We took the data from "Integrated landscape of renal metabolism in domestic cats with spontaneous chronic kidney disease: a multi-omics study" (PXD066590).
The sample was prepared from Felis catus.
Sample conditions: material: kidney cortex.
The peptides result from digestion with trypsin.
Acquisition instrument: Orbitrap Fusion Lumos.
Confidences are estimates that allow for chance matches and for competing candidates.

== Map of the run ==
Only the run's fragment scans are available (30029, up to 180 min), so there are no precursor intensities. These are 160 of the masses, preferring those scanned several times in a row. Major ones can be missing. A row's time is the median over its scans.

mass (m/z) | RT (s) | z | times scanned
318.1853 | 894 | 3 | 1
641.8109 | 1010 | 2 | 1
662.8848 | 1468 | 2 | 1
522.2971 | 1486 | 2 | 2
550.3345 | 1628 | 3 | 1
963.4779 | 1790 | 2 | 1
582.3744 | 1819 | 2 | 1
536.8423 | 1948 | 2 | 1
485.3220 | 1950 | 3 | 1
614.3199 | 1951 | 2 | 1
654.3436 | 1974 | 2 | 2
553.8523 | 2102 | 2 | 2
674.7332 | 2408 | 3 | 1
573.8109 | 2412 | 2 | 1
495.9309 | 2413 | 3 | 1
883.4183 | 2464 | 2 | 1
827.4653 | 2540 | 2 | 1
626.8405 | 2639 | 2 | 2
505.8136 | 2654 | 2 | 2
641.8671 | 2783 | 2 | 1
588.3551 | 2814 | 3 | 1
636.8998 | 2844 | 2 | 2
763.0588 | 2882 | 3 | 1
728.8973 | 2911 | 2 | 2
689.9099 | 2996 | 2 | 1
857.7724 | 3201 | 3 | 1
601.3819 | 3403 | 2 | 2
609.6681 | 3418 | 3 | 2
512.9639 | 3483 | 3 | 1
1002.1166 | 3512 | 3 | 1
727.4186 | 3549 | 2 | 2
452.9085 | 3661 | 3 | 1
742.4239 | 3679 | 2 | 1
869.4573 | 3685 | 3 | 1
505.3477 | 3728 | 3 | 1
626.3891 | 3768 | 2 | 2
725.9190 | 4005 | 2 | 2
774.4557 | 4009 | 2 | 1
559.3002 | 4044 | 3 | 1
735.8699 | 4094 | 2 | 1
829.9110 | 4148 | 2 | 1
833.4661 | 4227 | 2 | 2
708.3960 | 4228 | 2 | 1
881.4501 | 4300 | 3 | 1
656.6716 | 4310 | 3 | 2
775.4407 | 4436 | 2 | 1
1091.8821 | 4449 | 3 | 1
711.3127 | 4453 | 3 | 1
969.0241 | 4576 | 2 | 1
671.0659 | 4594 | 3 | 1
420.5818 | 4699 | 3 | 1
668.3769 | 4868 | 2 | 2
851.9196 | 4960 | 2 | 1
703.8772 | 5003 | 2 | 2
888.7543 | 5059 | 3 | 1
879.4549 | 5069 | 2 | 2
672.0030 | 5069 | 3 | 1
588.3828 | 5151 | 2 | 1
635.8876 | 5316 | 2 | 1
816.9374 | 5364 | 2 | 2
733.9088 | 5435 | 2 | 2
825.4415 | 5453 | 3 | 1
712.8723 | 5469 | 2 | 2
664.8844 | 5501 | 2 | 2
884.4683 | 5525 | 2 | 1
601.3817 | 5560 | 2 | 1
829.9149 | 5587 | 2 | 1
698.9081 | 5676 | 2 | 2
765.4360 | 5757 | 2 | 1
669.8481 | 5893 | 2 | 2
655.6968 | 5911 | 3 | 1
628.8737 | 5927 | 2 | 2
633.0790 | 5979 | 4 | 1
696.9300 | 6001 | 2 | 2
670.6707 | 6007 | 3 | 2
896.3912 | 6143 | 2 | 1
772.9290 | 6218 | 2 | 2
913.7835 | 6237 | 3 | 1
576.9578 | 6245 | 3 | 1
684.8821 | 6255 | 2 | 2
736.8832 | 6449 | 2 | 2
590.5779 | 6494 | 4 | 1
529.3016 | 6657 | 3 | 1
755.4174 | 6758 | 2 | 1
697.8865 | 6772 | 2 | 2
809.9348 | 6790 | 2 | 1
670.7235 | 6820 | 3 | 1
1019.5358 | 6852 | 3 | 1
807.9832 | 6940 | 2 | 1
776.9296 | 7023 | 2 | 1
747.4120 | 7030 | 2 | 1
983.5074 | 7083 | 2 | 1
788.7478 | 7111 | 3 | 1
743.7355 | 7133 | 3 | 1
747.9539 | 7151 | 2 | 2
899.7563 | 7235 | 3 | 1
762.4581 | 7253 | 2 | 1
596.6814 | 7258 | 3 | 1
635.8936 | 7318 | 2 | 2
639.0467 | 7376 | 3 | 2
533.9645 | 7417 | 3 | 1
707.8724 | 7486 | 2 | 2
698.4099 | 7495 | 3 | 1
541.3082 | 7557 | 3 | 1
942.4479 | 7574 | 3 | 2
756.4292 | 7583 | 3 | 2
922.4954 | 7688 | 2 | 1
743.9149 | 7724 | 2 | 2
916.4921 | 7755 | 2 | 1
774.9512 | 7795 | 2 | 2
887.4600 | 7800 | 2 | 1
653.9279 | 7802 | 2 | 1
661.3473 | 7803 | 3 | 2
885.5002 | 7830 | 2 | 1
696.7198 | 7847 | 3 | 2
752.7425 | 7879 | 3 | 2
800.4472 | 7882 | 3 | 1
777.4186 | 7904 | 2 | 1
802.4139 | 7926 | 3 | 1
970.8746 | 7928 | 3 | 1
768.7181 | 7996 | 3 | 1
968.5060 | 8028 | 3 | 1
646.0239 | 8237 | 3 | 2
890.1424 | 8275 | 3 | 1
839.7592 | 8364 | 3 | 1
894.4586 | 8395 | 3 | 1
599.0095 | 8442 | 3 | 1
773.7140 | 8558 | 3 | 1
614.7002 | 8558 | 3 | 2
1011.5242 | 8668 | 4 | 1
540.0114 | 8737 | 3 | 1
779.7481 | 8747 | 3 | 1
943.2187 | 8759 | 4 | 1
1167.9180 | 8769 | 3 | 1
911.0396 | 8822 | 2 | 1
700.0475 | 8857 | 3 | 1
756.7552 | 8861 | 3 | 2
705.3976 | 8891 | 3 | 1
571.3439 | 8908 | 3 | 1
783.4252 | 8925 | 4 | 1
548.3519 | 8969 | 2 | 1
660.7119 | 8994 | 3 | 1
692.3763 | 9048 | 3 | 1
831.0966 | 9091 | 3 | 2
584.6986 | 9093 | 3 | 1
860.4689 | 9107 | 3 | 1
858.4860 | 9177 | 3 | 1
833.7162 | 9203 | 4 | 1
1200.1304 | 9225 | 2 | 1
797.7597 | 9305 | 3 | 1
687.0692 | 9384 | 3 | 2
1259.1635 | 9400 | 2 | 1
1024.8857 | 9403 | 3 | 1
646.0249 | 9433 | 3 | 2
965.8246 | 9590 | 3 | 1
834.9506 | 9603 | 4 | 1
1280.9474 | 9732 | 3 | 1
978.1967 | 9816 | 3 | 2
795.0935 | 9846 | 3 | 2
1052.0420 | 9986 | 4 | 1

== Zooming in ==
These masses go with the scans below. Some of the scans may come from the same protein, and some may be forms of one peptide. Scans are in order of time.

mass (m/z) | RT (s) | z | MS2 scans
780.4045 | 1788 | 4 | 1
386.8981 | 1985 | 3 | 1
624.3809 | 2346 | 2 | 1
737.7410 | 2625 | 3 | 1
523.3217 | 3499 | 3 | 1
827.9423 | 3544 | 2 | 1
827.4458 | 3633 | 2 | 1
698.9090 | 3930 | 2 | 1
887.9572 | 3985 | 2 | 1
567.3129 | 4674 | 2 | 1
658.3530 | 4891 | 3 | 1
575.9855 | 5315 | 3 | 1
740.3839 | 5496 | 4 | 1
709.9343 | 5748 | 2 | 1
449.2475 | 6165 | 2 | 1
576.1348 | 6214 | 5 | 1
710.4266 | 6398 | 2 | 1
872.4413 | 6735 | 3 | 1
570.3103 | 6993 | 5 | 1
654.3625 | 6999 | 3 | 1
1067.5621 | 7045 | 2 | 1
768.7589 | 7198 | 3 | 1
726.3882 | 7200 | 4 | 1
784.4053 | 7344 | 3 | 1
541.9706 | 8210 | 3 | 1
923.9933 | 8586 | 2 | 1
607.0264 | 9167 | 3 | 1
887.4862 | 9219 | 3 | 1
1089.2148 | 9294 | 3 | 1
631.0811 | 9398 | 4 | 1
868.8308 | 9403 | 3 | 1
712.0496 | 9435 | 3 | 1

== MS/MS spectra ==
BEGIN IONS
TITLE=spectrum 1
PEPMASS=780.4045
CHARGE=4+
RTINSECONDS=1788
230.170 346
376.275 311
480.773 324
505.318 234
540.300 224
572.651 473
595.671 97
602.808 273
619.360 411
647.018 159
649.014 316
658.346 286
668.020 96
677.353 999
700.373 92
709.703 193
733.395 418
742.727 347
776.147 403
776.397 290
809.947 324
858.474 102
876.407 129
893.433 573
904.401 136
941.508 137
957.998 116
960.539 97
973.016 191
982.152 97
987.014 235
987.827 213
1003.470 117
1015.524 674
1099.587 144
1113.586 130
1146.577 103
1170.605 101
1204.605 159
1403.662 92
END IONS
Peptide candidates:
#1 (+229.16)-K(+229.16)EEDEDK(+229.16)GPPC(+57.02)GPVNC(+57.02)NEK(+229.16) [firm]
Protein: Proteasome activator complex subunit 1 (PSME1, A0ABI7ZZE2)
Peak identities:
230.170  whole tag
376.275  y1
480.773  b4^2
505.318  y2
540.300  b8^3
572.651  b9^3
602.808  b6^2
619.360  y3
658.346  b11^3
677.353  b12^3
709.703  b13^3
742.727  b14^3
776.147  p-NH3^4
776.397  p-NH3^4 isotope
809.947  b8^2
858.474  b9^2
876.407  y5-NH3
893.433  y5
957.998  y13^2
960.539  b4
987.014  b11^2
1015.524  b12^2
1113.586  b14^2
1146.577  y8
1170.605  b15^2
1204.605  b6
1403.662  y10

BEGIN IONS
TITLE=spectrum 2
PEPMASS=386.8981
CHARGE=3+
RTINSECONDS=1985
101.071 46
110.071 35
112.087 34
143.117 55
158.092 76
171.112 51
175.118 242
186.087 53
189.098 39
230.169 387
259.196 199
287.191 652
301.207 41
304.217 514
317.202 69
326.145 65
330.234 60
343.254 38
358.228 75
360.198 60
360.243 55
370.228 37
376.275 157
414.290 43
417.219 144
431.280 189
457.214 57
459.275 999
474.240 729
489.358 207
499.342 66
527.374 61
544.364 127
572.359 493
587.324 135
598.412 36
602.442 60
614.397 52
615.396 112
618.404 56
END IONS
Peptide candidates:
#1 (+229.16)-SAALLGGGQR [firm]
Protein: Propionyl-CoA carboxylase beta chain, mitochondrial (PCCB, A0ABI7ZI80)
Peak identities:
101.071  immonium Q
112.087  immonium R-NH3
143.117  int(LG-CO)
158.092  y1-NH3
171.112  int(LG)
175.118  y1
186.087  int(GQ)
230.169  whole tag
317.202  b1
360.198  y3
360.243  a2
370.228  b2-H2O
417.219  y4
431.280  a3
457.214  y5-NH3
459.275  b3
474.240  y5
544.364  a4
572.359  b4
587.324  y6

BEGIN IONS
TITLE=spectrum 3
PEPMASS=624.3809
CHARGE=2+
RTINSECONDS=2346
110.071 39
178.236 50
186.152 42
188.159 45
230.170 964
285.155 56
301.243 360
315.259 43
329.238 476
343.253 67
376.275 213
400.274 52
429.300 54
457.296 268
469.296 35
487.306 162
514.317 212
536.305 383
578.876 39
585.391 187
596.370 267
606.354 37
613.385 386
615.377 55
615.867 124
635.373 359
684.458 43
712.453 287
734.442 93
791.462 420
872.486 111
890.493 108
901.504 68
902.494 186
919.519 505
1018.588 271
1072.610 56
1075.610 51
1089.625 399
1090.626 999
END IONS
Peptide candidates:
#1 (+229.16)-VQGVVC(+57.02)K(+229.16) [firm]
Protein: Cytosolic fatty-acid binding proteins domain-containing protein (RBP1, A0ABI7XRT8)
Peak identities:
230.170  whole tag
285.155  int(QGV)
301.243  a1
329.238  b1
376.275  y1
429.300  a2
457.296  b2
514.317  b3
536.305  y2
585.391  a4
613.385  b4
615.377  p-H2O^2
615.867  p-NH3^2
635.373  y3
684.458  a5
712.453  b5
734.442  y4
791.462  y5
872.486  b6
902.494  y6-NH3
919.519  y6

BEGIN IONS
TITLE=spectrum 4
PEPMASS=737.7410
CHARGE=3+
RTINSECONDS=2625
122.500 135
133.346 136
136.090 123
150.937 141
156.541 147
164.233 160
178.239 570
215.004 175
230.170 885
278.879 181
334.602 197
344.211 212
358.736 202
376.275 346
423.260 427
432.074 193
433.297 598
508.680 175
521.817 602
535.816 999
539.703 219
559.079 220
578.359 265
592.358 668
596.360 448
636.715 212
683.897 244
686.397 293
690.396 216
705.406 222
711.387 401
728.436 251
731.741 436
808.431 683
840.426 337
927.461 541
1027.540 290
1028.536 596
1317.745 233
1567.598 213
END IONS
Peptide candidates:
#1 (+229.16)-EK(+229.16)EPQLTSEDYGK(+229.16) [firm]
Protein: Spectrin alpha, erythrocytic 1 (SPTA1, A0ABI7X200)
Peak identities:
230.170  whole tag
358.736  b2^2
376.275  y1
423.260  b3^2
433.297  y2
535.816  b5^2
592.358  b6^2
596.360  y3
686.397  b8^2
711.387  y4
731.741  p-H2O^3
808.431  b10^2
840.426  y5
927.461  y6

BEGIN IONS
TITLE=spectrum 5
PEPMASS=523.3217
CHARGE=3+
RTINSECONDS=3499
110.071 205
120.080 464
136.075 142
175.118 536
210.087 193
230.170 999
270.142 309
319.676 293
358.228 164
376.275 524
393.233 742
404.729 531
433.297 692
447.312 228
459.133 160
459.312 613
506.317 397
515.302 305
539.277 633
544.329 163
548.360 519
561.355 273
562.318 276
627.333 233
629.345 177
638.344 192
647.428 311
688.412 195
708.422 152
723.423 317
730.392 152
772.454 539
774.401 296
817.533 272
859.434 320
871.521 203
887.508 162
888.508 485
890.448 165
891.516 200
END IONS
Peptide candidates:
#1 (+229.16)-GDHVIGIVTAK(+229.16) [firm]
Protein: Ribosomal RNA-processing protein 40 (EXOSC3, A0ABI7WPQ0)
Peak identities:
110.071  immonium H
230.170  whole tag
270.142  b3^2
319.676  b4^2
376.275  y1
404.729  b6^2
447.312  y2
539.277  b3
548.360  y3
638.344  b4
647.428  y4
817.533  y6

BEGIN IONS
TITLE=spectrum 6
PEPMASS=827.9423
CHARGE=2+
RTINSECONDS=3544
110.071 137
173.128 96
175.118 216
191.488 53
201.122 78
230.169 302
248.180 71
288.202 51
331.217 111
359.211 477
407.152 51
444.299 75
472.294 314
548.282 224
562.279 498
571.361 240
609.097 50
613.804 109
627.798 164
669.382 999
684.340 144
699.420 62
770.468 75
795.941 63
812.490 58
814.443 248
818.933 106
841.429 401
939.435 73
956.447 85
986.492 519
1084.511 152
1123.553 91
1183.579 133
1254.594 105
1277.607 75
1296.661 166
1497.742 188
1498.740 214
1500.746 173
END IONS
Peptide candidates:
#1 (+229.16)-EIVQDGDHMIIR [firm]
Protein: Cytosolic fatty-acid binding proteins domain-containing protein (RBP1, A0ABI7XRT8)
Peak identities:
110.071  immonium H
175.118  y1
230.169  whole tag
288.202  y2
331.217  a1
359.211  b1
444.299  a2
472.294  b2
562.279  b8^2
571.361  b3
627.798  b9^2
669.382  y5
684.340  b10^2
699.420  b4
814.443  b5
818.933  p-H2O^2
841.429  y7
939.435  y8-NH3
956.447  y8
986.492  b7
1084.511  y9
1123.553  b8
1183.579  y10
1254.594  b9
1296.661  y11

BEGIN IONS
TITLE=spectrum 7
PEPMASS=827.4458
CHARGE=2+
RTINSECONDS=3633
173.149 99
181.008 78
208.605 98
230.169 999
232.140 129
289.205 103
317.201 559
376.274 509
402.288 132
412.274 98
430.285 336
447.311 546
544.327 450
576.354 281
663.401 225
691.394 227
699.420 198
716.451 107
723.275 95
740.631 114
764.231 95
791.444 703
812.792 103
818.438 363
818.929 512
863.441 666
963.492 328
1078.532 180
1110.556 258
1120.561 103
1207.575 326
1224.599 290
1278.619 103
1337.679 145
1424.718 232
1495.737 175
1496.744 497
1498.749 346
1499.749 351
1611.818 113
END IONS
Peptide candidates:
#1 (+229.16)-SINFGDSQEAK(+229.16) [firm]
Protein: Serpin domain-containing protein (SERPINA4, A0ABI7Y024)
Peak identities:
230.169  whole tag
289.205  a1
317.201  b1
376.274  y1
402.288  a2
412.274  b2-H2O
430.285  b2
447.311  y2
544.327  b3
576.354  y3
663.401  a4
691.394  b4
791.444  y5
818.438  p-H2O^2
818.929  p-NH3^2
863.441  b6
963.492  y7
1078.532  b8
1110.556  y8
1207.575  b9
1224.599  y9
1278.619  b10
1337.679  y10

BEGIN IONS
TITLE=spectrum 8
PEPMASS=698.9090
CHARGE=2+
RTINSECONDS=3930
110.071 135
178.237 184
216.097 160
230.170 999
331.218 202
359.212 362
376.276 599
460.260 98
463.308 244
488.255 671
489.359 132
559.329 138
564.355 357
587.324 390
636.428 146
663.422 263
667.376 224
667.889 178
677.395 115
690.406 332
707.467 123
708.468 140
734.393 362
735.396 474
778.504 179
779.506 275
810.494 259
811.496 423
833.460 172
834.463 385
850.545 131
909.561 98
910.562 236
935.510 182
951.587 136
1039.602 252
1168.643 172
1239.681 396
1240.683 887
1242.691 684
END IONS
Peptide candidates:
#1 (+229.16)-EEVFVTSK(+229.16) [firm]
Protein: Aldo-keto reductase family 1 member A1 (AKR1A1, A0ABI8A0B5)
Peak identities:
230.170  whole tag
331.218  a1
359.212  b1
376.276  y1
460.260  a2
463.308  y2
488.255  b2
559.329  a3
564.355  y3
587.324  b3
663.422  y4
734.393  b4
810.494  y5
833.460  b5
909.561  y6

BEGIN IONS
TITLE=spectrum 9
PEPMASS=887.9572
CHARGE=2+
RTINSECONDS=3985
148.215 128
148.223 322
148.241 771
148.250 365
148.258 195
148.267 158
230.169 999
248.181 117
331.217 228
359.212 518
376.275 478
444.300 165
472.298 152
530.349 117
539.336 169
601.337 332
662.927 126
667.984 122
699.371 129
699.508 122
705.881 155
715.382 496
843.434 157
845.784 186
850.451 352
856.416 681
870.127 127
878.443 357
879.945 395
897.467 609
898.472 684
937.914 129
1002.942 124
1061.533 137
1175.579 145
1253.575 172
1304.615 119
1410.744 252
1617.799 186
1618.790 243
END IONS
Peptide candidates:
#1 (+229.16)-EIENYPTC(+57.02)YK(+229.16) [firm]
Protein: Gamma-soluble NSF attachment protein (NAPG, A0ABI7W8V1)
Peak identities:
230.169  whole tag
331.217  a1
359.212  b1
376.275  y1
444.300  a2
472.298  b2
539.336  y2
601.337  b3
699.371  y3
715.382  b4
850.451  a5
878.443  b5
897.467  y5
898.472  y5 isotope

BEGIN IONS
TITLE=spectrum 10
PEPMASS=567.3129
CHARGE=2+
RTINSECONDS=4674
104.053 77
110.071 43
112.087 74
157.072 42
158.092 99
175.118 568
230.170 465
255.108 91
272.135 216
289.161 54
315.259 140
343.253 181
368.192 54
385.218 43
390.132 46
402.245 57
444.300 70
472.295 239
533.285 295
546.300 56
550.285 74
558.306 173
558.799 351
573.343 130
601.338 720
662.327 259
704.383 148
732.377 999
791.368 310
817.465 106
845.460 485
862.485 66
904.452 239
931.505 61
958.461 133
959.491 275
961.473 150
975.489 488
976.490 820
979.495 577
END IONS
Peptide candidates:
#1 (+229.16)-LEEMLNR [firm]
Protein: Serpin domain-containing protein (SERPINA4, A0ABI7Y024)
Peak identities:
104.053  immonium M
112.087  immonium R-NH3
158.092  y1-NH3
175.118  y1
230.170  whole tag
272.135  y2-NH3
289.161  y2
315.259  a1
343.253  b1
385.218  y3-NH3
390.132  int(EEM)
402.245  y3
444.300  a2
472.295  b2
533.285  y4
558.306  p-H2O^2
558.799  p-NH3^2
573.343  a3
601.338  b3
662.327  y5
704.383  a4
732.377  b4
791.368  y6
817.465  a5
845.460  b5

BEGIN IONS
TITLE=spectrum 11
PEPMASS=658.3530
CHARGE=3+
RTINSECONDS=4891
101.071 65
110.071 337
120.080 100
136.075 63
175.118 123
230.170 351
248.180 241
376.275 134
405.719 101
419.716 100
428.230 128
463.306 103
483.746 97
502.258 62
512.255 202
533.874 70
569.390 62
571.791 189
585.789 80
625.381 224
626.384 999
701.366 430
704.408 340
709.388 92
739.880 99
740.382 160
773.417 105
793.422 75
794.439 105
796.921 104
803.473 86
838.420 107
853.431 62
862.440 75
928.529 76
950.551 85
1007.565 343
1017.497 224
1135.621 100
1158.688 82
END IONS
Peptide candidates:
#1 (+229.16)-VEAGDHQGFVPAVYVR [good]
Protein: Spectrin alpha, erythrocytic 1 (SPTA1, A0ABI7X200)
Peak identities:
101.071  immonium Q
110.071  immonium H
120.080  immonium F
136.075  immonium Y
175.118  y1
230.170  whole tag
419.716  b6^2
483.746  b7^2
512.255  b8^2
585.789  b9^2
701.366  b5
704.408  y6
803.473  y7
838.420  b6
950.551  y8
1007.565  y9
1135.621  y10

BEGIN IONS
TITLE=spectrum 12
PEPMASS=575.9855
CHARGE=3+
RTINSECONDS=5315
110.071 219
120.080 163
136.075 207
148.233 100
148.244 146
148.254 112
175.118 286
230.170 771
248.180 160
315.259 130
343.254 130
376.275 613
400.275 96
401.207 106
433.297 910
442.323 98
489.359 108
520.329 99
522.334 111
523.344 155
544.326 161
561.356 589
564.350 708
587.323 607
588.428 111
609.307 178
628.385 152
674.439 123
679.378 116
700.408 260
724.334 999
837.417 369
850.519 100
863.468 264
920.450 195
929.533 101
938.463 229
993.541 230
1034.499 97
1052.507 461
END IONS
Peptide candidates:
#1 (+229.16)-SYEDLTNIQGK(+229.16) [firm]
Protein: Spectrin alpha, erythrocytic 1 (SPTA1, A0ABI7X200)
Peak identities:
136.075  immonium Y
230.170  whole tag
376.275  y1
433.297  y2
544.326  y3-NH3
561.356  y3
609.307  b3
674.439  y4
724.334  b4
837.417  b5
863.468  p^2
920.450  b6-H2O
938.463  b6
1034.499  b7-H2O
1052.507  b7

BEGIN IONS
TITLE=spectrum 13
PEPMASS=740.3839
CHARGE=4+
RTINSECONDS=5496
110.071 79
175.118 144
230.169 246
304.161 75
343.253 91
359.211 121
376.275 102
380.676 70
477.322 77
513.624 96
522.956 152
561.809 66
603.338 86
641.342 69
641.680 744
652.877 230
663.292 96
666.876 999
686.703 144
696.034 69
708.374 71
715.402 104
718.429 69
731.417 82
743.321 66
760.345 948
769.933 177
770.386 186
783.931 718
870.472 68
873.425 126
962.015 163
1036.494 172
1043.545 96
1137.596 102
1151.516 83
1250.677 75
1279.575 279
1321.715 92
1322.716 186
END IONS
Peptide candidates:
#1 (+229.16)-EPNAEVPRPIPHIGADYIPTEEER [firm]
Protein: OCIA domain-containing protein 1 (OCIAD1, A0ABI7W5U7)
Peak identities:
110.071  immonium H
175.118  y1
230.169  whole tag
304.161  y2
359.211  b1
380.676  y6^2
522.956  b12^3
561.809  b8^2
603.338  b15^3
641.342  b4
641.680  b16^3
663.292  y5
666.876  b10^2
696.034  b17^3
715.402  b11^2
743.321  y6-NH3
760.345  y6
770.386  b5
783.931  b12^2
873.425  y7
962.015  b16^2
1036.494  y8
1043.545  b17^2
1151.516  y9
1279.575  y11

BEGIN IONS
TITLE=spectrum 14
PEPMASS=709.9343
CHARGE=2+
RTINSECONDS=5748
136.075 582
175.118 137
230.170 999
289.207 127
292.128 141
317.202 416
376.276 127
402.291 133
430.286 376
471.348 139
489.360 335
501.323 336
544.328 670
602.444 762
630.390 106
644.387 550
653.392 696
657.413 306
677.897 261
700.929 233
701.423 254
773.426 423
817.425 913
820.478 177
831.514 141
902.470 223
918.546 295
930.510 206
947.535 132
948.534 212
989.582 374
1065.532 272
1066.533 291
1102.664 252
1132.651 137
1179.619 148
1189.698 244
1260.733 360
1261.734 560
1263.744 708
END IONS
Peptide candidates:
#1 (+229.16)-SLASNDLK(+229.16)L [firm]
Protein: 3-hydroxyisobutyryl-CoA hydrolase (HIBCH, A0ABI7ZCK7)
Peak identities:
230.170  whole tag
289.207  a1
317.202  b1
402.291  a2
430.286  b2
471.348  y2-H2O
489.360  y2
501.323  b3
602.444  y3
644.387  b8^2
700.929  p-H2O^2
701.423  p-NH3^2
817.425  b6
831.514  y5
918.546  y6
930.510  b7
989.582  y7
1102.664  y8

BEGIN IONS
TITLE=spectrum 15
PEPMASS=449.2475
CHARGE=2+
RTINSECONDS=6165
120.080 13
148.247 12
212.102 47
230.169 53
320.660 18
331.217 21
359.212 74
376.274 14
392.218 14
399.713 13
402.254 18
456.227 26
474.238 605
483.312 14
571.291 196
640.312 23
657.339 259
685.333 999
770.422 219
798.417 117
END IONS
Peptide candidates: no reliable match

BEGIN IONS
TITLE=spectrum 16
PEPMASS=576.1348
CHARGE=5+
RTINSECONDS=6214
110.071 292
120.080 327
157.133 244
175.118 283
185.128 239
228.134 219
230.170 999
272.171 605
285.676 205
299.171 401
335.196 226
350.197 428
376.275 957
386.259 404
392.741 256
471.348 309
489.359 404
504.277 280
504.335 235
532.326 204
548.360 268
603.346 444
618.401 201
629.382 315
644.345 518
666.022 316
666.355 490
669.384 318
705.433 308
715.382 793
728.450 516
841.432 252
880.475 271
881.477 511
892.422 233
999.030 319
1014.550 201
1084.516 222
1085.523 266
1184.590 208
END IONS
Relative to scan 6, the neutral mass is about 1221.77 Da heavier. Shared peaks include scan 6's y1, y5, y7 and y9.
Peptide candidates:
#1 IANLLK(+229.16)PDK(+229.16)EIVQDGDHMIIR [good]
Protein: Cytosolic fatty-acid binding proteins domain-containing protein (RBP1, A0ABI7XRT8)
Peak identities:
110.071  immonium H
157.133  a2
175.118  y1
185.128  b2
230.170  whole tag
299.171  b3
335.196  y5^2
532.326  y4
669.384  y5
841.432  y7
1084.516  y9
1085.523  y9 isotope

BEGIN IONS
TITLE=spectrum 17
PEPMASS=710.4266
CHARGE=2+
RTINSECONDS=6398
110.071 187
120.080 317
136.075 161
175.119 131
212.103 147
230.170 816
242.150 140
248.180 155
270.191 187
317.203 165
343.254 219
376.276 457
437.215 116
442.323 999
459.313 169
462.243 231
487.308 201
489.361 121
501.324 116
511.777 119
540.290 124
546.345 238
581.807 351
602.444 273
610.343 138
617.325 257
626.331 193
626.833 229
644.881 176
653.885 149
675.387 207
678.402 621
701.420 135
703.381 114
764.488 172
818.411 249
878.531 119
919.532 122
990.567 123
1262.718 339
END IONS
Compared with scan 14, the neutral mass is about 0.98 Da heavier. Shared peaks include that scan's b1, b3, y2 and y3. Moved by the same mass, divided by the ion's charge: scan 14's b6 to 818.411, b8^2 to 644.881, y6 to 919.532, y7 to 990.567.
Peptide candidates:
#1 (+229.16)-SLASN(+0.98)DLK(+229.16)L [good]
Protein: 3-hydroxyisobutyryl-CoA hydrolase (HIBCH, A0ABI7ZCK7)
Peak identities:
230.170  whole tag
317.203  b1
489.361  y2
501.324  b3
602.444  y3
644.881  b8^2
675.387  a5
701.420  p-H2O^2
703.381  b5
818.411  b6
919.532  y6
990.567  y7

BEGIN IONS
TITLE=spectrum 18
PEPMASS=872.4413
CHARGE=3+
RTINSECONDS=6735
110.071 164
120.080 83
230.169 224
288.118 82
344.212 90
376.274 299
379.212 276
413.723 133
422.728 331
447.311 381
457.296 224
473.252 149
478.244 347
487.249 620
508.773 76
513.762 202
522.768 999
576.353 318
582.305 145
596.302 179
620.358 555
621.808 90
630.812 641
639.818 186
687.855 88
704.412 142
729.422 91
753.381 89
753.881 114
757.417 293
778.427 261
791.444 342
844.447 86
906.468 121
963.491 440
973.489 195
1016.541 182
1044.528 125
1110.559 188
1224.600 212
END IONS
Relative to scan 7, this peptide measures about 961.43 Da heavier. The peaks in common include scan 7's y1, y2, y3, y5, y7, y8 and y9.
Peptide candidates:
#1 (+229.16)-NLYHSEAFSINFGDSQEAK(+229.16) [firm]
Protein: Serpin domain-containing protein (SERPINA4, A0ABI7Y024)
Peak identities:
110.071  immonium H
120.080  immonium F
230.169  whole tag
288.118  int(SEA)
344.212  b1
376.274  y1
379.212  b4^2
413.723  b5-H2O^2
422.728  b5^2
447.311  y2
457.296  b2
478.244  b6-H2O^2
487.249  b6^2
513.762  b7-H2O^2
522.768  b7^2
576.353  y3
596.302  b8^2
620.358  b3
630.812  b9-H2O^2
639.818  b9^2
704.412  y4
729.422  a4
753.381  b11^2
753.881  b11^2 isotope
757.417  b4
791.444  y5
844.447  b5
906.468  y6
963.491  y7
973.489  b6
1044.528  b7
1110.559  y8
1224.600  y9

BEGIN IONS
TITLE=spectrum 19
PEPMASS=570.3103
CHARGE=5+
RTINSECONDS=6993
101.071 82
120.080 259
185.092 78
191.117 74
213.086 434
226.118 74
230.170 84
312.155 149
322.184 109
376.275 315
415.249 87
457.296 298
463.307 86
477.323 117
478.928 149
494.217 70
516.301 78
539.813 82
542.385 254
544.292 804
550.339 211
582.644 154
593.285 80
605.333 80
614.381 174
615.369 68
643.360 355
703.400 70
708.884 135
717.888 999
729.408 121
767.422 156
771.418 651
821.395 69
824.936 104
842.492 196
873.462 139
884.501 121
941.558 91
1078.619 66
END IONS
Peptide candidates:
#1 (+229.16)-GGAEVQIFAPDVPQMHVIDHTK(+229.16) [firm]
Protein: ES1 protein homolog, mitochondrial (A0ABI7YWJ1)
Peak identities:
101.071  immonium Q
120.080  immonium F
185.092  int(PD-CO)
213.086  int(PD)
226.118  int(PQ)
230.170  whole tag
312.155  int(PDV)
376.275  y1
415.249  b3
477.323  y2
478.928  y10^3
494.217  int(PQMH)
516.301  a4
539.813  y7^2
544.292  b4
582.644  y13^3
593.285  int(PQMHV)
605.333  y8^2
614.381  y3
615.369  a5
643.360  b5
708.884  y10-H2O^2
717.888  y10^2
729.408  y4
767.422  y11^2
771.418  b6
824.936  y12^2
842.492  y5
873.462  y13^2
884.501  b7
941.558  y6
1078.619  y7

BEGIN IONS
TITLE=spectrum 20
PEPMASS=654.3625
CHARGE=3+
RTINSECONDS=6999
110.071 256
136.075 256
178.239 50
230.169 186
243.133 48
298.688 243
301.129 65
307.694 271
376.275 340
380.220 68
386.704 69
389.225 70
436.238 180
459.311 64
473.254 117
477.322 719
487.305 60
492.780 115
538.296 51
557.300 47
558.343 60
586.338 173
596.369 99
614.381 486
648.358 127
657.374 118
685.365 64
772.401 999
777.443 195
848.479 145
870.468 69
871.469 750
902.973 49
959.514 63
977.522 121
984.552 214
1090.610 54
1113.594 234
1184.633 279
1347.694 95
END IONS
Peptide candidates:
#1 (+229.16)-ENIADVLEAYHTK(+229.16) [firm]
Protein: 3-hydroxyisobutyryl-CoA hydrolase (HIBCH, A0ABI7ZCK7)
Peak identities:
110.071  immonium H
136.075  immonium Y
230.169  whole tag
243.133  int(LE)
298.688  y3-H2O^2
301.129  int(YH)
307.694  y3^2
376.275  y1
380.220  y4-H2O^2
389.225  y4^2
459.311  y2-H2O
473.254  b2
477.322  y2
558.343  a3
586.338  b3
596.369  y3-H2O
614.381  y3
648.358  p-H2O^3
657.374  b4
772.401  b5
777.443  y4
848.479  y5
871.469  b6
959.514  y6-H2O
977.522  y6
984.552  b7
1090.610  y7
1113.594  b8
1184.633  b9
1347.694  b10

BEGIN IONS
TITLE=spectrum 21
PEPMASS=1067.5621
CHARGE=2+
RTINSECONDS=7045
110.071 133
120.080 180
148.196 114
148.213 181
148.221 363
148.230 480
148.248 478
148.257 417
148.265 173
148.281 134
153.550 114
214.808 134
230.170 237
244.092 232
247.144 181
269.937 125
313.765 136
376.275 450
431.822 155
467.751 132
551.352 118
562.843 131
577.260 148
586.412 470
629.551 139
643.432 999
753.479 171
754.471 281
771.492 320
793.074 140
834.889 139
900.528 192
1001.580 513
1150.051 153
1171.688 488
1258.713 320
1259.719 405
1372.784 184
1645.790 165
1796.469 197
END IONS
Peptide candidates:
#1 VFSNEADLSGITEQGPLK(+229.16) [firm]
Protein: Serpin domain-containing protein (SERPINA4, A0ABI7Y024)
Peak identities:
120.080  immonium F
230.170  whole tag
244.092  int(NE)
247.144  b2
376.275  y1
577.260  b5
586.412  y3
643.432  y4
754.471  y5-NH3
771.492  y5
900.528  y6
1001.580  y7
1171.688  y9
1258.713  y10
1259.719  y10 isotope

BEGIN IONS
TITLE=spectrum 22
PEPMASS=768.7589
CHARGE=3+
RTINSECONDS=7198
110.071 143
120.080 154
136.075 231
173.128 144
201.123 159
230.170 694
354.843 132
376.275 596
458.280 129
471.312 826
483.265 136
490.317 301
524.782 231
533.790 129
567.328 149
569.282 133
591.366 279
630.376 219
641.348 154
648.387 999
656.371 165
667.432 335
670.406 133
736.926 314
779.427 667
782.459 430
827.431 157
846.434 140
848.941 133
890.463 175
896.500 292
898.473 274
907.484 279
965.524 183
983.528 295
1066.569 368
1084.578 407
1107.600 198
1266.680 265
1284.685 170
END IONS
Peptide candidates:
#1 (+229.16)-LQPVDNSTISLQMGTNK(+229.16) [firm]
Protein: Calponin (CNN3, A0ABI7Y7Y3)
Peak identities:
173.128  int(IS-CO)
201.123  int(IS)
230.170  whole tag
376.275  y1
471.312  b2
490.317  y2
591.366  y3
630.376  y4-H2O
648.387  y4
667.432  b4
779.427  y5
782.459  b5
890.463  y6-NH3
896.500  b6
907.484  y6
965.524  b7-H2O
983.528  b7
1066.569  b8-H2O
1084.578  b8
1107.600  y8
1266.680  b10-H2O
1284.685  b10

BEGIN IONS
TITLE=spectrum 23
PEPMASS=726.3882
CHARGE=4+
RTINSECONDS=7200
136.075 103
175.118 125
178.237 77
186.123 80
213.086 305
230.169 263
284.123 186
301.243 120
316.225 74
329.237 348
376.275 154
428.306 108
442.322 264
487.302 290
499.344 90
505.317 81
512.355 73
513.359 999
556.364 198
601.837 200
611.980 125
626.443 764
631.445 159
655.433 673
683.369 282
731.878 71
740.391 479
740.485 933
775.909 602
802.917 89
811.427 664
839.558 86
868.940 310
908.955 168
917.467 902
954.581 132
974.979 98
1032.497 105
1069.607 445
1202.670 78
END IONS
Peptide candidates:
#1 (+229.16)-VIAINVDDPDAANYNDINDVK(+229.16)R [firm]
Protein: inorganic diphosphatase (PPA1, A0ABI7YW96)
Peak identities:
136.075  immonium Y
175.118  y1
213.086  int(DP)
230.169  whole tag
284.123  int(PDA)
301.243  a1
316.225  y3^2
329.237  b1
442.322  b2
487.302  y6^2
513.359  b3
601.837  y8^2
611.980  y14^3
626.443  b4
631.445  y3
683.369  y9^2
731.878  y10-NH3^2
740.391  y10^2
740.485  b5
775.909  y11^2
802.917  y12-NH3^2
811.427  y12^2
839.558  b6
868.940  y13^2
908.955  y14-NH3^2
917.467  y14^2
954.581  b7
974.979  y15^2
1032.497  y16^2
1069.607  b8
1202.670  y8

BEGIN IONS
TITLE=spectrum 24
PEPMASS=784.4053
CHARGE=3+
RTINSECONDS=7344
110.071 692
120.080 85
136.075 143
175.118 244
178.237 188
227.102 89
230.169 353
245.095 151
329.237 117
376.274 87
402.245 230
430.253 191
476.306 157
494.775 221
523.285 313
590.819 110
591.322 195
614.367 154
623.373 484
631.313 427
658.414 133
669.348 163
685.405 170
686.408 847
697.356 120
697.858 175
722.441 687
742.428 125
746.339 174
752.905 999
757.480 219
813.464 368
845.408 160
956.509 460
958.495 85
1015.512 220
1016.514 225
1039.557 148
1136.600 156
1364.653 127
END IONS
Peptide candidates:
#1 (+229.16)-VFFVHEGYQGLVDGGDNIR [firm]
Protein: ATP-dependent 6-phosphofructokinase (PFKM, A0ABI8AH60)
Peak identities:
110.071  immonium H
120.080  immonium F
136.075  immonium Y
175.118  y1
230.169  whole tag
329.237  b1
402.245  y3
430.253  b5^2
476.306  b2
494.775  b6^2
523.285  b7^2
623.373  b3
631.313  y6
697.356  b10^2
697.858  b10^2 isotope
722.441  b4
746.339  y7
845.408  y8
958.495  y9
1015.512  y10
1016.514  y10 isotope

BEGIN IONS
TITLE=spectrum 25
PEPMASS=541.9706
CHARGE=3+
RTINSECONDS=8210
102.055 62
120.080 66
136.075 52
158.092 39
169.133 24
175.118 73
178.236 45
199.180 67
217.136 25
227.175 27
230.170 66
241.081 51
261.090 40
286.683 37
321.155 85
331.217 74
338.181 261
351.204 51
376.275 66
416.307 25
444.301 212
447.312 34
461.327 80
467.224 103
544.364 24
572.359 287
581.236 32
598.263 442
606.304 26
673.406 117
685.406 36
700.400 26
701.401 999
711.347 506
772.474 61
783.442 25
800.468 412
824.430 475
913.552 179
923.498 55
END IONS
Peptide candidates:
#1 (+229.16)-TLQEVLIMEYR [firm]
Protein: 3-hydroxyisobutyryl-CoA hydrolase (HIBCH, A0ABI7ZCK7)
Peak identities:
102.055  immonium E
136.075  immonium Y
158.092  y1-NH3
175.118  y1
199.180  int(LI-CO)
227.175  int(LI)
230.170  whole tag
261.090  int(ME)
321.155  y2-NH3
331.217  b1
338.181  y2
416.307  a2
444.301  b2
467.224  y3
544.364  a3
572.359  b3
581.236  y4-NH3
598.263  y4
673.406  a4
701.401  b4
711.347  y5
772.474  a5
783.442  b5-NH3
800.468  b5
824.430  y6
913.552  b6
923.498  y7

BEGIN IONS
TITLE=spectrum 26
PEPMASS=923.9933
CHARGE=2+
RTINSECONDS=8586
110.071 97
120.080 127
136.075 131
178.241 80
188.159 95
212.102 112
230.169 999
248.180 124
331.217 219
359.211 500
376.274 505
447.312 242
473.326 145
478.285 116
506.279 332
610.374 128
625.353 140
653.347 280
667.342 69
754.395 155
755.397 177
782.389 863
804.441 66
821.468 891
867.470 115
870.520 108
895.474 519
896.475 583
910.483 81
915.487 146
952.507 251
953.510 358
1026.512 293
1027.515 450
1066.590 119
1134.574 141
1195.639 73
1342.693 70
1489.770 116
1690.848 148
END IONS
Peptide candidates:
#1 (+229.16)-EFFEIMPNYAK(+229.16) [firm]
Protein: Propionyl-CoA carboxylase beta chain, mitochondrial (PCCB, A0ABI7ZI80)
Peak identities:
120.080  immonium F
136.075  immonium Y
212.102  int(PN)
230.169  whole tag
331.217  a1
359.211  b1
376.274  y1
447.312  y2
478.285  a2
506.279  b2
610.374  y3
625.353  a3
653.347  b3
754.395  a4
782.389  b4
804.441  y5-NH3
821.468  y5
895.474  b5
896.475  b5 isotope
952.507  y6
1026.512  b6

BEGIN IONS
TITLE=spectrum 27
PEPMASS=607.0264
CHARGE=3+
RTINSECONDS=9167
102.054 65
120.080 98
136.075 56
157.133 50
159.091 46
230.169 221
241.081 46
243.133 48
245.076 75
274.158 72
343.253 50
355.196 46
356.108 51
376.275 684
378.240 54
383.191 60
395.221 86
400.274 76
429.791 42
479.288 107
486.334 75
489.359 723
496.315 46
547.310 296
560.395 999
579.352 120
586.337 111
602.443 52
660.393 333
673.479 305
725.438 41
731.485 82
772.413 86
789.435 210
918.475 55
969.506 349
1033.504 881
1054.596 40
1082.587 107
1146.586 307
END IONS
Peptide candidates:
#1 (+229.16)-LGM(+15.99)LEEDLIALK(+229.16) [firm]
Protein: 3-hydroxyisobutyryl-CoA hydrolase (HIBCH, A0ABI7ZCK7)
Peak identities:
102.054  immonium E
230.169  whole tag
243.133  int(LE)
245.076  int(ED)
343.253  b1
376.275  y1
400.274  b2
489.359  y2
547.310  b3
560.395  y3
660.393  b4
673.479  y4
725.438  b5-CH4SO
789.435  b5
918.475  b6
969.506  b7-CH4SO
1033.504  b7
1082.587  b8-CH4SO
1146.586  b8

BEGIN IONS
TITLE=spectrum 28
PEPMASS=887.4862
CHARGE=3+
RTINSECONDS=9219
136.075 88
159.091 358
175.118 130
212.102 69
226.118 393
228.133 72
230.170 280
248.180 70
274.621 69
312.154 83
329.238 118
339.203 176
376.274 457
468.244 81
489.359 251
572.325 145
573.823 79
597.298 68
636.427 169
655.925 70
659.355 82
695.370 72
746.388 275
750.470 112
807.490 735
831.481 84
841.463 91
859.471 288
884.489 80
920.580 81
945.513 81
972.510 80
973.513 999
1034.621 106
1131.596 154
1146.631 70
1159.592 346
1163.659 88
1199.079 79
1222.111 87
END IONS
Peptide candidates:
#1 (+229.16)-VNESSLNWPQLENIGNFIK(+229.16) [firm]
Protein: Calponin (CNN3, A0ABI7Y7Y3)
Peak identities:
159.091  immonium W
226.118  int(PQ)
228.133  int(LN)
230.170  whole tag
329.238  b1
339.203  int(PQL)
376.274  y1
468.244  int(PQLE)
489.359  y2
572.325  b3
573.823  y8-NH3^2
636.427  y3
659.355  b4
695.370  int(PQLENI)
746.388  b5
750.470  y4
807.490  y5
831.481  a6
841.463  b6-H2O
859.471  b6
920.580  y6
945.513  a7
973.513  b7
1034.621  y7
1131.596  a8
1146.631  y8-NH3
1159.592  b8
1163.659  y8

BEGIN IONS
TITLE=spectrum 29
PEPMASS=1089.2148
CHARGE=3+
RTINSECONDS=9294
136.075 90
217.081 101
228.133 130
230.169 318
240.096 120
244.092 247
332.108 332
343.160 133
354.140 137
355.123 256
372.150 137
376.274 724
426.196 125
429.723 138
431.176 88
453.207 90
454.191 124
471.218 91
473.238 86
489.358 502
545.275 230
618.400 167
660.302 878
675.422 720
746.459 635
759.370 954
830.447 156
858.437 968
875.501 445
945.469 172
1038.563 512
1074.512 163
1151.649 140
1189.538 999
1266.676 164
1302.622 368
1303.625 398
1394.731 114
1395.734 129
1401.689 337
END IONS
Peptide candidates:
#1 (+229.16)-EADDVVSEDLVQQDVQDLYEAGELK(+229.16) [firm]
Protein: Annexin (ANXA6, A0ABI7Y8N5)
Peak identities:
136.075  immonium Y
217.081  int(SE)
228.133  int(VQ)
230.169  whole tag
244.092  int(QD)
332.108  int(SED)
343.160  int(QDV)
372.150  int(QQD)
376.274  y1
431.176  int(VSED)
471.218  int(VQQD)
489.358  y2
545.275  b3
618.400  y3
660.302  b4
675.422  y4
746.459  y5
759.370  b5
830.447  a6
858.437  b6
875.501  y6
945.469  b7
1038.563  y7
1074.512  b8
1151.649  y8
1189.538  b9
1266.676  y9
1302.622  b10
1303.625  b10 isotope
1394.731  y10
1395.734  y10 isotope
1401.689  b11

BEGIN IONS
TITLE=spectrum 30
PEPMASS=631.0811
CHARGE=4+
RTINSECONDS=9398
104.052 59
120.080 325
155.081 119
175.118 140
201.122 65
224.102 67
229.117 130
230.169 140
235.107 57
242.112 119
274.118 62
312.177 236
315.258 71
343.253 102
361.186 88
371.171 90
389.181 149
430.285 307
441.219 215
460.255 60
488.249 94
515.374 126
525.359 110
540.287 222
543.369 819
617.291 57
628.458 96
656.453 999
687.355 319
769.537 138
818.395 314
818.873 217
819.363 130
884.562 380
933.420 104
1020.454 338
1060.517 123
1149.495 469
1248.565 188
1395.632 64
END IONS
Peptide candidates:
#1 (+229.16)-ISLLLDPGSFVESDMFVEHR with an M+1 precursor [firm]
Protein: Propionyl-CoA carboxylase beta chain, mitochondrial (PCCB, A0ABI7ZI80)
Peak identities:
104.052  immonium M
120.080  immonium F
155.081  int(PG)
175.118  y1
201.122  int(SL)
224.102  int(PGS-H2O)
229.117  int(LD)
230.169  whole tag
235.107  int(SF)
242.112  int(PGS)
312.177  y2
315.258  a1
343.253  b1
389.181  int(PGSF)
430.285  b2
441.219  y3
488.249  int(PGSFV)
515.374  a3
525.359  b3-H2O
540.287  y4
543.369  b3
617.291  int(PGSFVE)
628.458  a4
656.453  b4
687.355  y5
769.537  b5
818.395  y6
818.873  y14^2
884.562  b6
933.420  y7
1020.454  y8
1149.495  y9
1248.565  y10
1395.632  y11

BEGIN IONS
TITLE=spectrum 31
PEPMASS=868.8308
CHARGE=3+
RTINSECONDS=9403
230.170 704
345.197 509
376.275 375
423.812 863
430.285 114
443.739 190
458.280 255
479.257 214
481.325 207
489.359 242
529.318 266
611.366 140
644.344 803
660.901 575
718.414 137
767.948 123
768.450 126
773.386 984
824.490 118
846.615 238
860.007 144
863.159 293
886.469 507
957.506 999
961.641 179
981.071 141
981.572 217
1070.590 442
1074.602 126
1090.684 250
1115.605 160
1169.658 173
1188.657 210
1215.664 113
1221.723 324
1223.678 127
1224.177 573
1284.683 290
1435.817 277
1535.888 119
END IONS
Peptide candidates:
#1 (+229.16)-DLADELALVDVMEDK(+229.16)LK(+229.16) [firm]
Protein: L-lactate dehydrogenase (LDHA, A0ABI7YCM0)
Peak identities:
230.170  whole tag
345.197  b1
376.275  y1
423.812  y3^2
430.285  a2
458.280  b2
481.325  y4^2
489.359  y2
529.318  b3
611.366  y6^2
644.344  b4
660.901  y7^2
718.414  y8^2
767.948  y9^2
768.450  y9^2 isotope
773.386  b5
824.490  y10^2
846.615  y3
860.007  y11^2
863.159  p-NH3^3
886.469  b6
957.506  b7
961.641  y4
981.071  y13^2
981.572  y13^2 isotope
1070.590  b8
1090.684  y5
1169.658  b9
1221.723  y6
1284.683  b10
1435.817  y8

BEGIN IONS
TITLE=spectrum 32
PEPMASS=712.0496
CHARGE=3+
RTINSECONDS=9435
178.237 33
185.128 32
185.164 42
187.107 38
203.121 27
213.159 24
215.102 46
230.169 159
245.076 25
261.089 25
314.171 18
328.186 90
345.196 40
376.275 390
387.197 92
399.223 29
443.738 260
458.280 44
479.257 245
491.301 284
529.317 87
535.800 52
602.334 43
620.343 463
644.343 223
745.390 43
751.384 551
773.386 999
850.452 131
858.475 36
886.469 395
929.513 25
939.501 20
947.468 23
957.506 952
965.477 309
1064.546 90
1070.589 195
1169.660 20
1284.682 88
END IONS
Against scan 31, the neutral mass is about 470.34 Da lighter. Shared peaks include scan 31's b4, b5, b6, b7, b8, b9, b10 and y1. Shifted by that mass: that scan's y4 to 491.301 (y2 here), y5 to 620.343 (y3 here), y6 to 751.384 (y4 here), y8 to 965.477 (y6 here).
Peptide candidates:
#1 (+229.16)-DLADELALVDVMEDK(+229.16) [firm]
Protein: L-lactate dehydrogenase (LDHA, A0ABI7YCM0)
Peak identities:
185.128  int(LA)
185.164  int(LV-CO)
187.107  int(VD-CO)
213.159  int(LV)
215.102  int(VD)
230.169  whole tag
245.076  int(DE)
261.089  int(ME)
314.171  int(ELA)
328.186  int(LVD)
345.196  b1
376.275  y1
399.223  int(ALVD)
458.280  b2
491.301  y2
529.317  b3
602.334  y3-H2O
620.343  y3
644.343  b4
745.390  a5
751.384  y4
773.386  b5
850.452  y5
858.475  a6
886.469  b6
929.513  a7
939.501  b7-H2O
947.468  y6-H2O
957.506  b7
965.477  y6
1064.546  y7
1070.589  b8
1169.660  b9
1284.682  b10

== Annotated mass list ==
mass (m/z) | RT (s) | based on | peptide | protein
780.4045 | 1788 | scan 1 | (+229.16)-K(+229.16)EEDEDK(+229.16)GPPC(+57.02)GPVNC(+57.02)NEK(+229.16) | PSME1
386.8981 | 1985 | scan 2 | (+229.16)-SAALLGGGQR | PCCB
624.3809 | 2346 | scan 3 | (+229.16)-VQGVVC(+57.02)K(+229.16) | RBP1
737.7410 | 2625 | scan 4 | (+229.16)-EK(+229.16)EPQLTSEDYGK(+229.16) | SPTA1
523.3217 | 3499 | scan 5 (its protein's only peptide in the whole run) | (+229.16)-GDHVIGIVTAK(+229.16) | EXOSC3 (rests on one peptide)
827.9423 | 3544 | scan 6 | (+229.16)-EIVQDGDHMIIR | RBP1
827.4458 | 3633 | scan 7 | (+229.16)-SINFGDSQEAK(+229.16) | SERPINA4
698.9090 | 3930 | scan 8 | (+229.16)-EEVFVTSK(+229.16) | AKR1A1
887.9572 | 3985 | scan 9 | (+229.16)-EIENYPTC(+57.02)YK(+229.16) | NAPG
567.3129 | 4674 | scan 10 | (+229.16)-LEEMLNR | SERPINA4
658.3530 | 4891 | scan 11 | (+229.16)-VEAGDHQGFVPAVYVR | SPTA1
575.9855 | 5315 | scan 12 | (+229.16)-SYEDLTNIQGK(+229.16) | SPTA1
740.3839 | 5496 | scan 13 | (+229.16)-EPNAEVPRPIPHIGADYIPTEEER | OCIAD1
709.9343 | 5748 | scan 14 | (+229.16)-SLASNDLK(+229.16)L | HIBCH
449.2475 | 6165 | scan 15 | unknown | -
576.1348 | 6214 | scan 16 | IANLLK(+229.16)PDK(+229.16)EIVQDGDHMIIR | RBP1
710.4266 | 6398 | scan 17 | (+229.16)-SLASN(+0.98)DLK(+229.16)L | HIBCH
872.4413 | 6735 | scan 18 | (+229.16)-NLYHSEAFSINFGDSQEAK(+229.16) | SERPINA4
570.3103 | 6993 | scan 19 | (+229.16)-GGAEVQIFAPDVPQMHVIDHTK(+229.16) | ES1 protein homolog, mitochondrial (A0ABI7YWJ1)
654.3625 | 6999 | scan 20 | (+229.16)-ENIADVLEAYHTK(+229.16) | HIBCH
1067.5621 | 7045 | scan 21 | VFSNEADLSGITEQGPLK(+229.16) | SERPINA4
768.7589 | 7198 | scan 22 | (+229.16)-LQPVDNSTISLQMGTNK(+229.16) | CNN3
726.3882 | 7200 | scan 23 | (+229.16)-VIAINVDDPDAANYNDINDVK(+229.16)R | PPA1
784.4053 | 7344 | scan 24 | (+229.16)-VFFVHEGYQGLVDGGDNIR | PFKM
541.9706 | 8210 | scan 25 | (+229.16)-TLQEVLIMEYR | HIBCH
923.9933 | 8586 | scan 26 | (+229.16)-EFFEIMPNYAK(+229.16) | PCCB
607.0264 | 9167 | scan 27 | (+229.16)-LGM(+15.99)LEEDLIALK(+229.16) | HIBCH
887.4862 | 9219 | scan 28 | (+229.16)-VNESSLNWPQLENIGNFIK(+229.16) | CNN3
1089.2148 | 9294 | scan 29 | (+229.16)-EADDVVSEDLVQQDVQDLYEAGELK(+229.16) | ANXA6
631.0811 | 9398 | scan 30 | (+229.16)-ISLLLDPGSFVESDMFVEHR with an M+1 precursor | PCCB
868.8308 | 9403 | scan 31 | (+229.16)-DLADELALVDVMEDK(+229.16)LK(+229.16) | LDHA
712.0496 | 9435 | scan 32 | (+229.16)-DLADELALVDVMEDK(+229.16) | LDHA

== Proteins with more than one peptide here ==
- Scans 2, 26 and 30: 3 peptides of Propionyl-CoA carboxylase beta chain, mitochondrial (PCCB, A0ABI7ZI80). These scans cover residues 44-53, 70-89 and 328-338 of its 539 residues.
- Scans 3, 6 and 16: 3 peptides of Cytosolic fatty-acid binding proteins domain-containing protein (RBP1, A0ABI7XRT8). These scans cover residues 33-53 and 122-128 of its 135 residues.
- Scans 4, 11 and 12: 3 peptides of Spectrin alpha, erythrocytic 1 (SPTA1, A0ABI7X200). These scans cover residues 71-81, 273-285 and 1036-1051 of its 2436 residues.
- Scans 7, 10, 18 and 21: 4 peptides of Serpin domain-containing protein (SERPINA4, A0ABI7Y024). These scans cover residues 227-245, 354-360 and 402-419 of its 500 residues.
- Scans 14, 17, 20, 25 and 27: 4 peptides of 3-hydroxyisobutyryl-CoA hydrolase (HIBCH, A0ABI7ZCK7). These scans cover residues 222-233, 238-250, 353-363 and 410-418 of its 418 residues.
- Scans 22 and 28: 2 peptides of Calponin (CNN3, A0ABI7Y7Y3). These scans cover residues 136-154 and 298-314 of its 392 residues.
- Scans 31 and 32: 2 peptides of L-lactate dehydrogenase (LDHA, A0ABI7YCM0). These scans cover residues 72-88 of its 361 residues.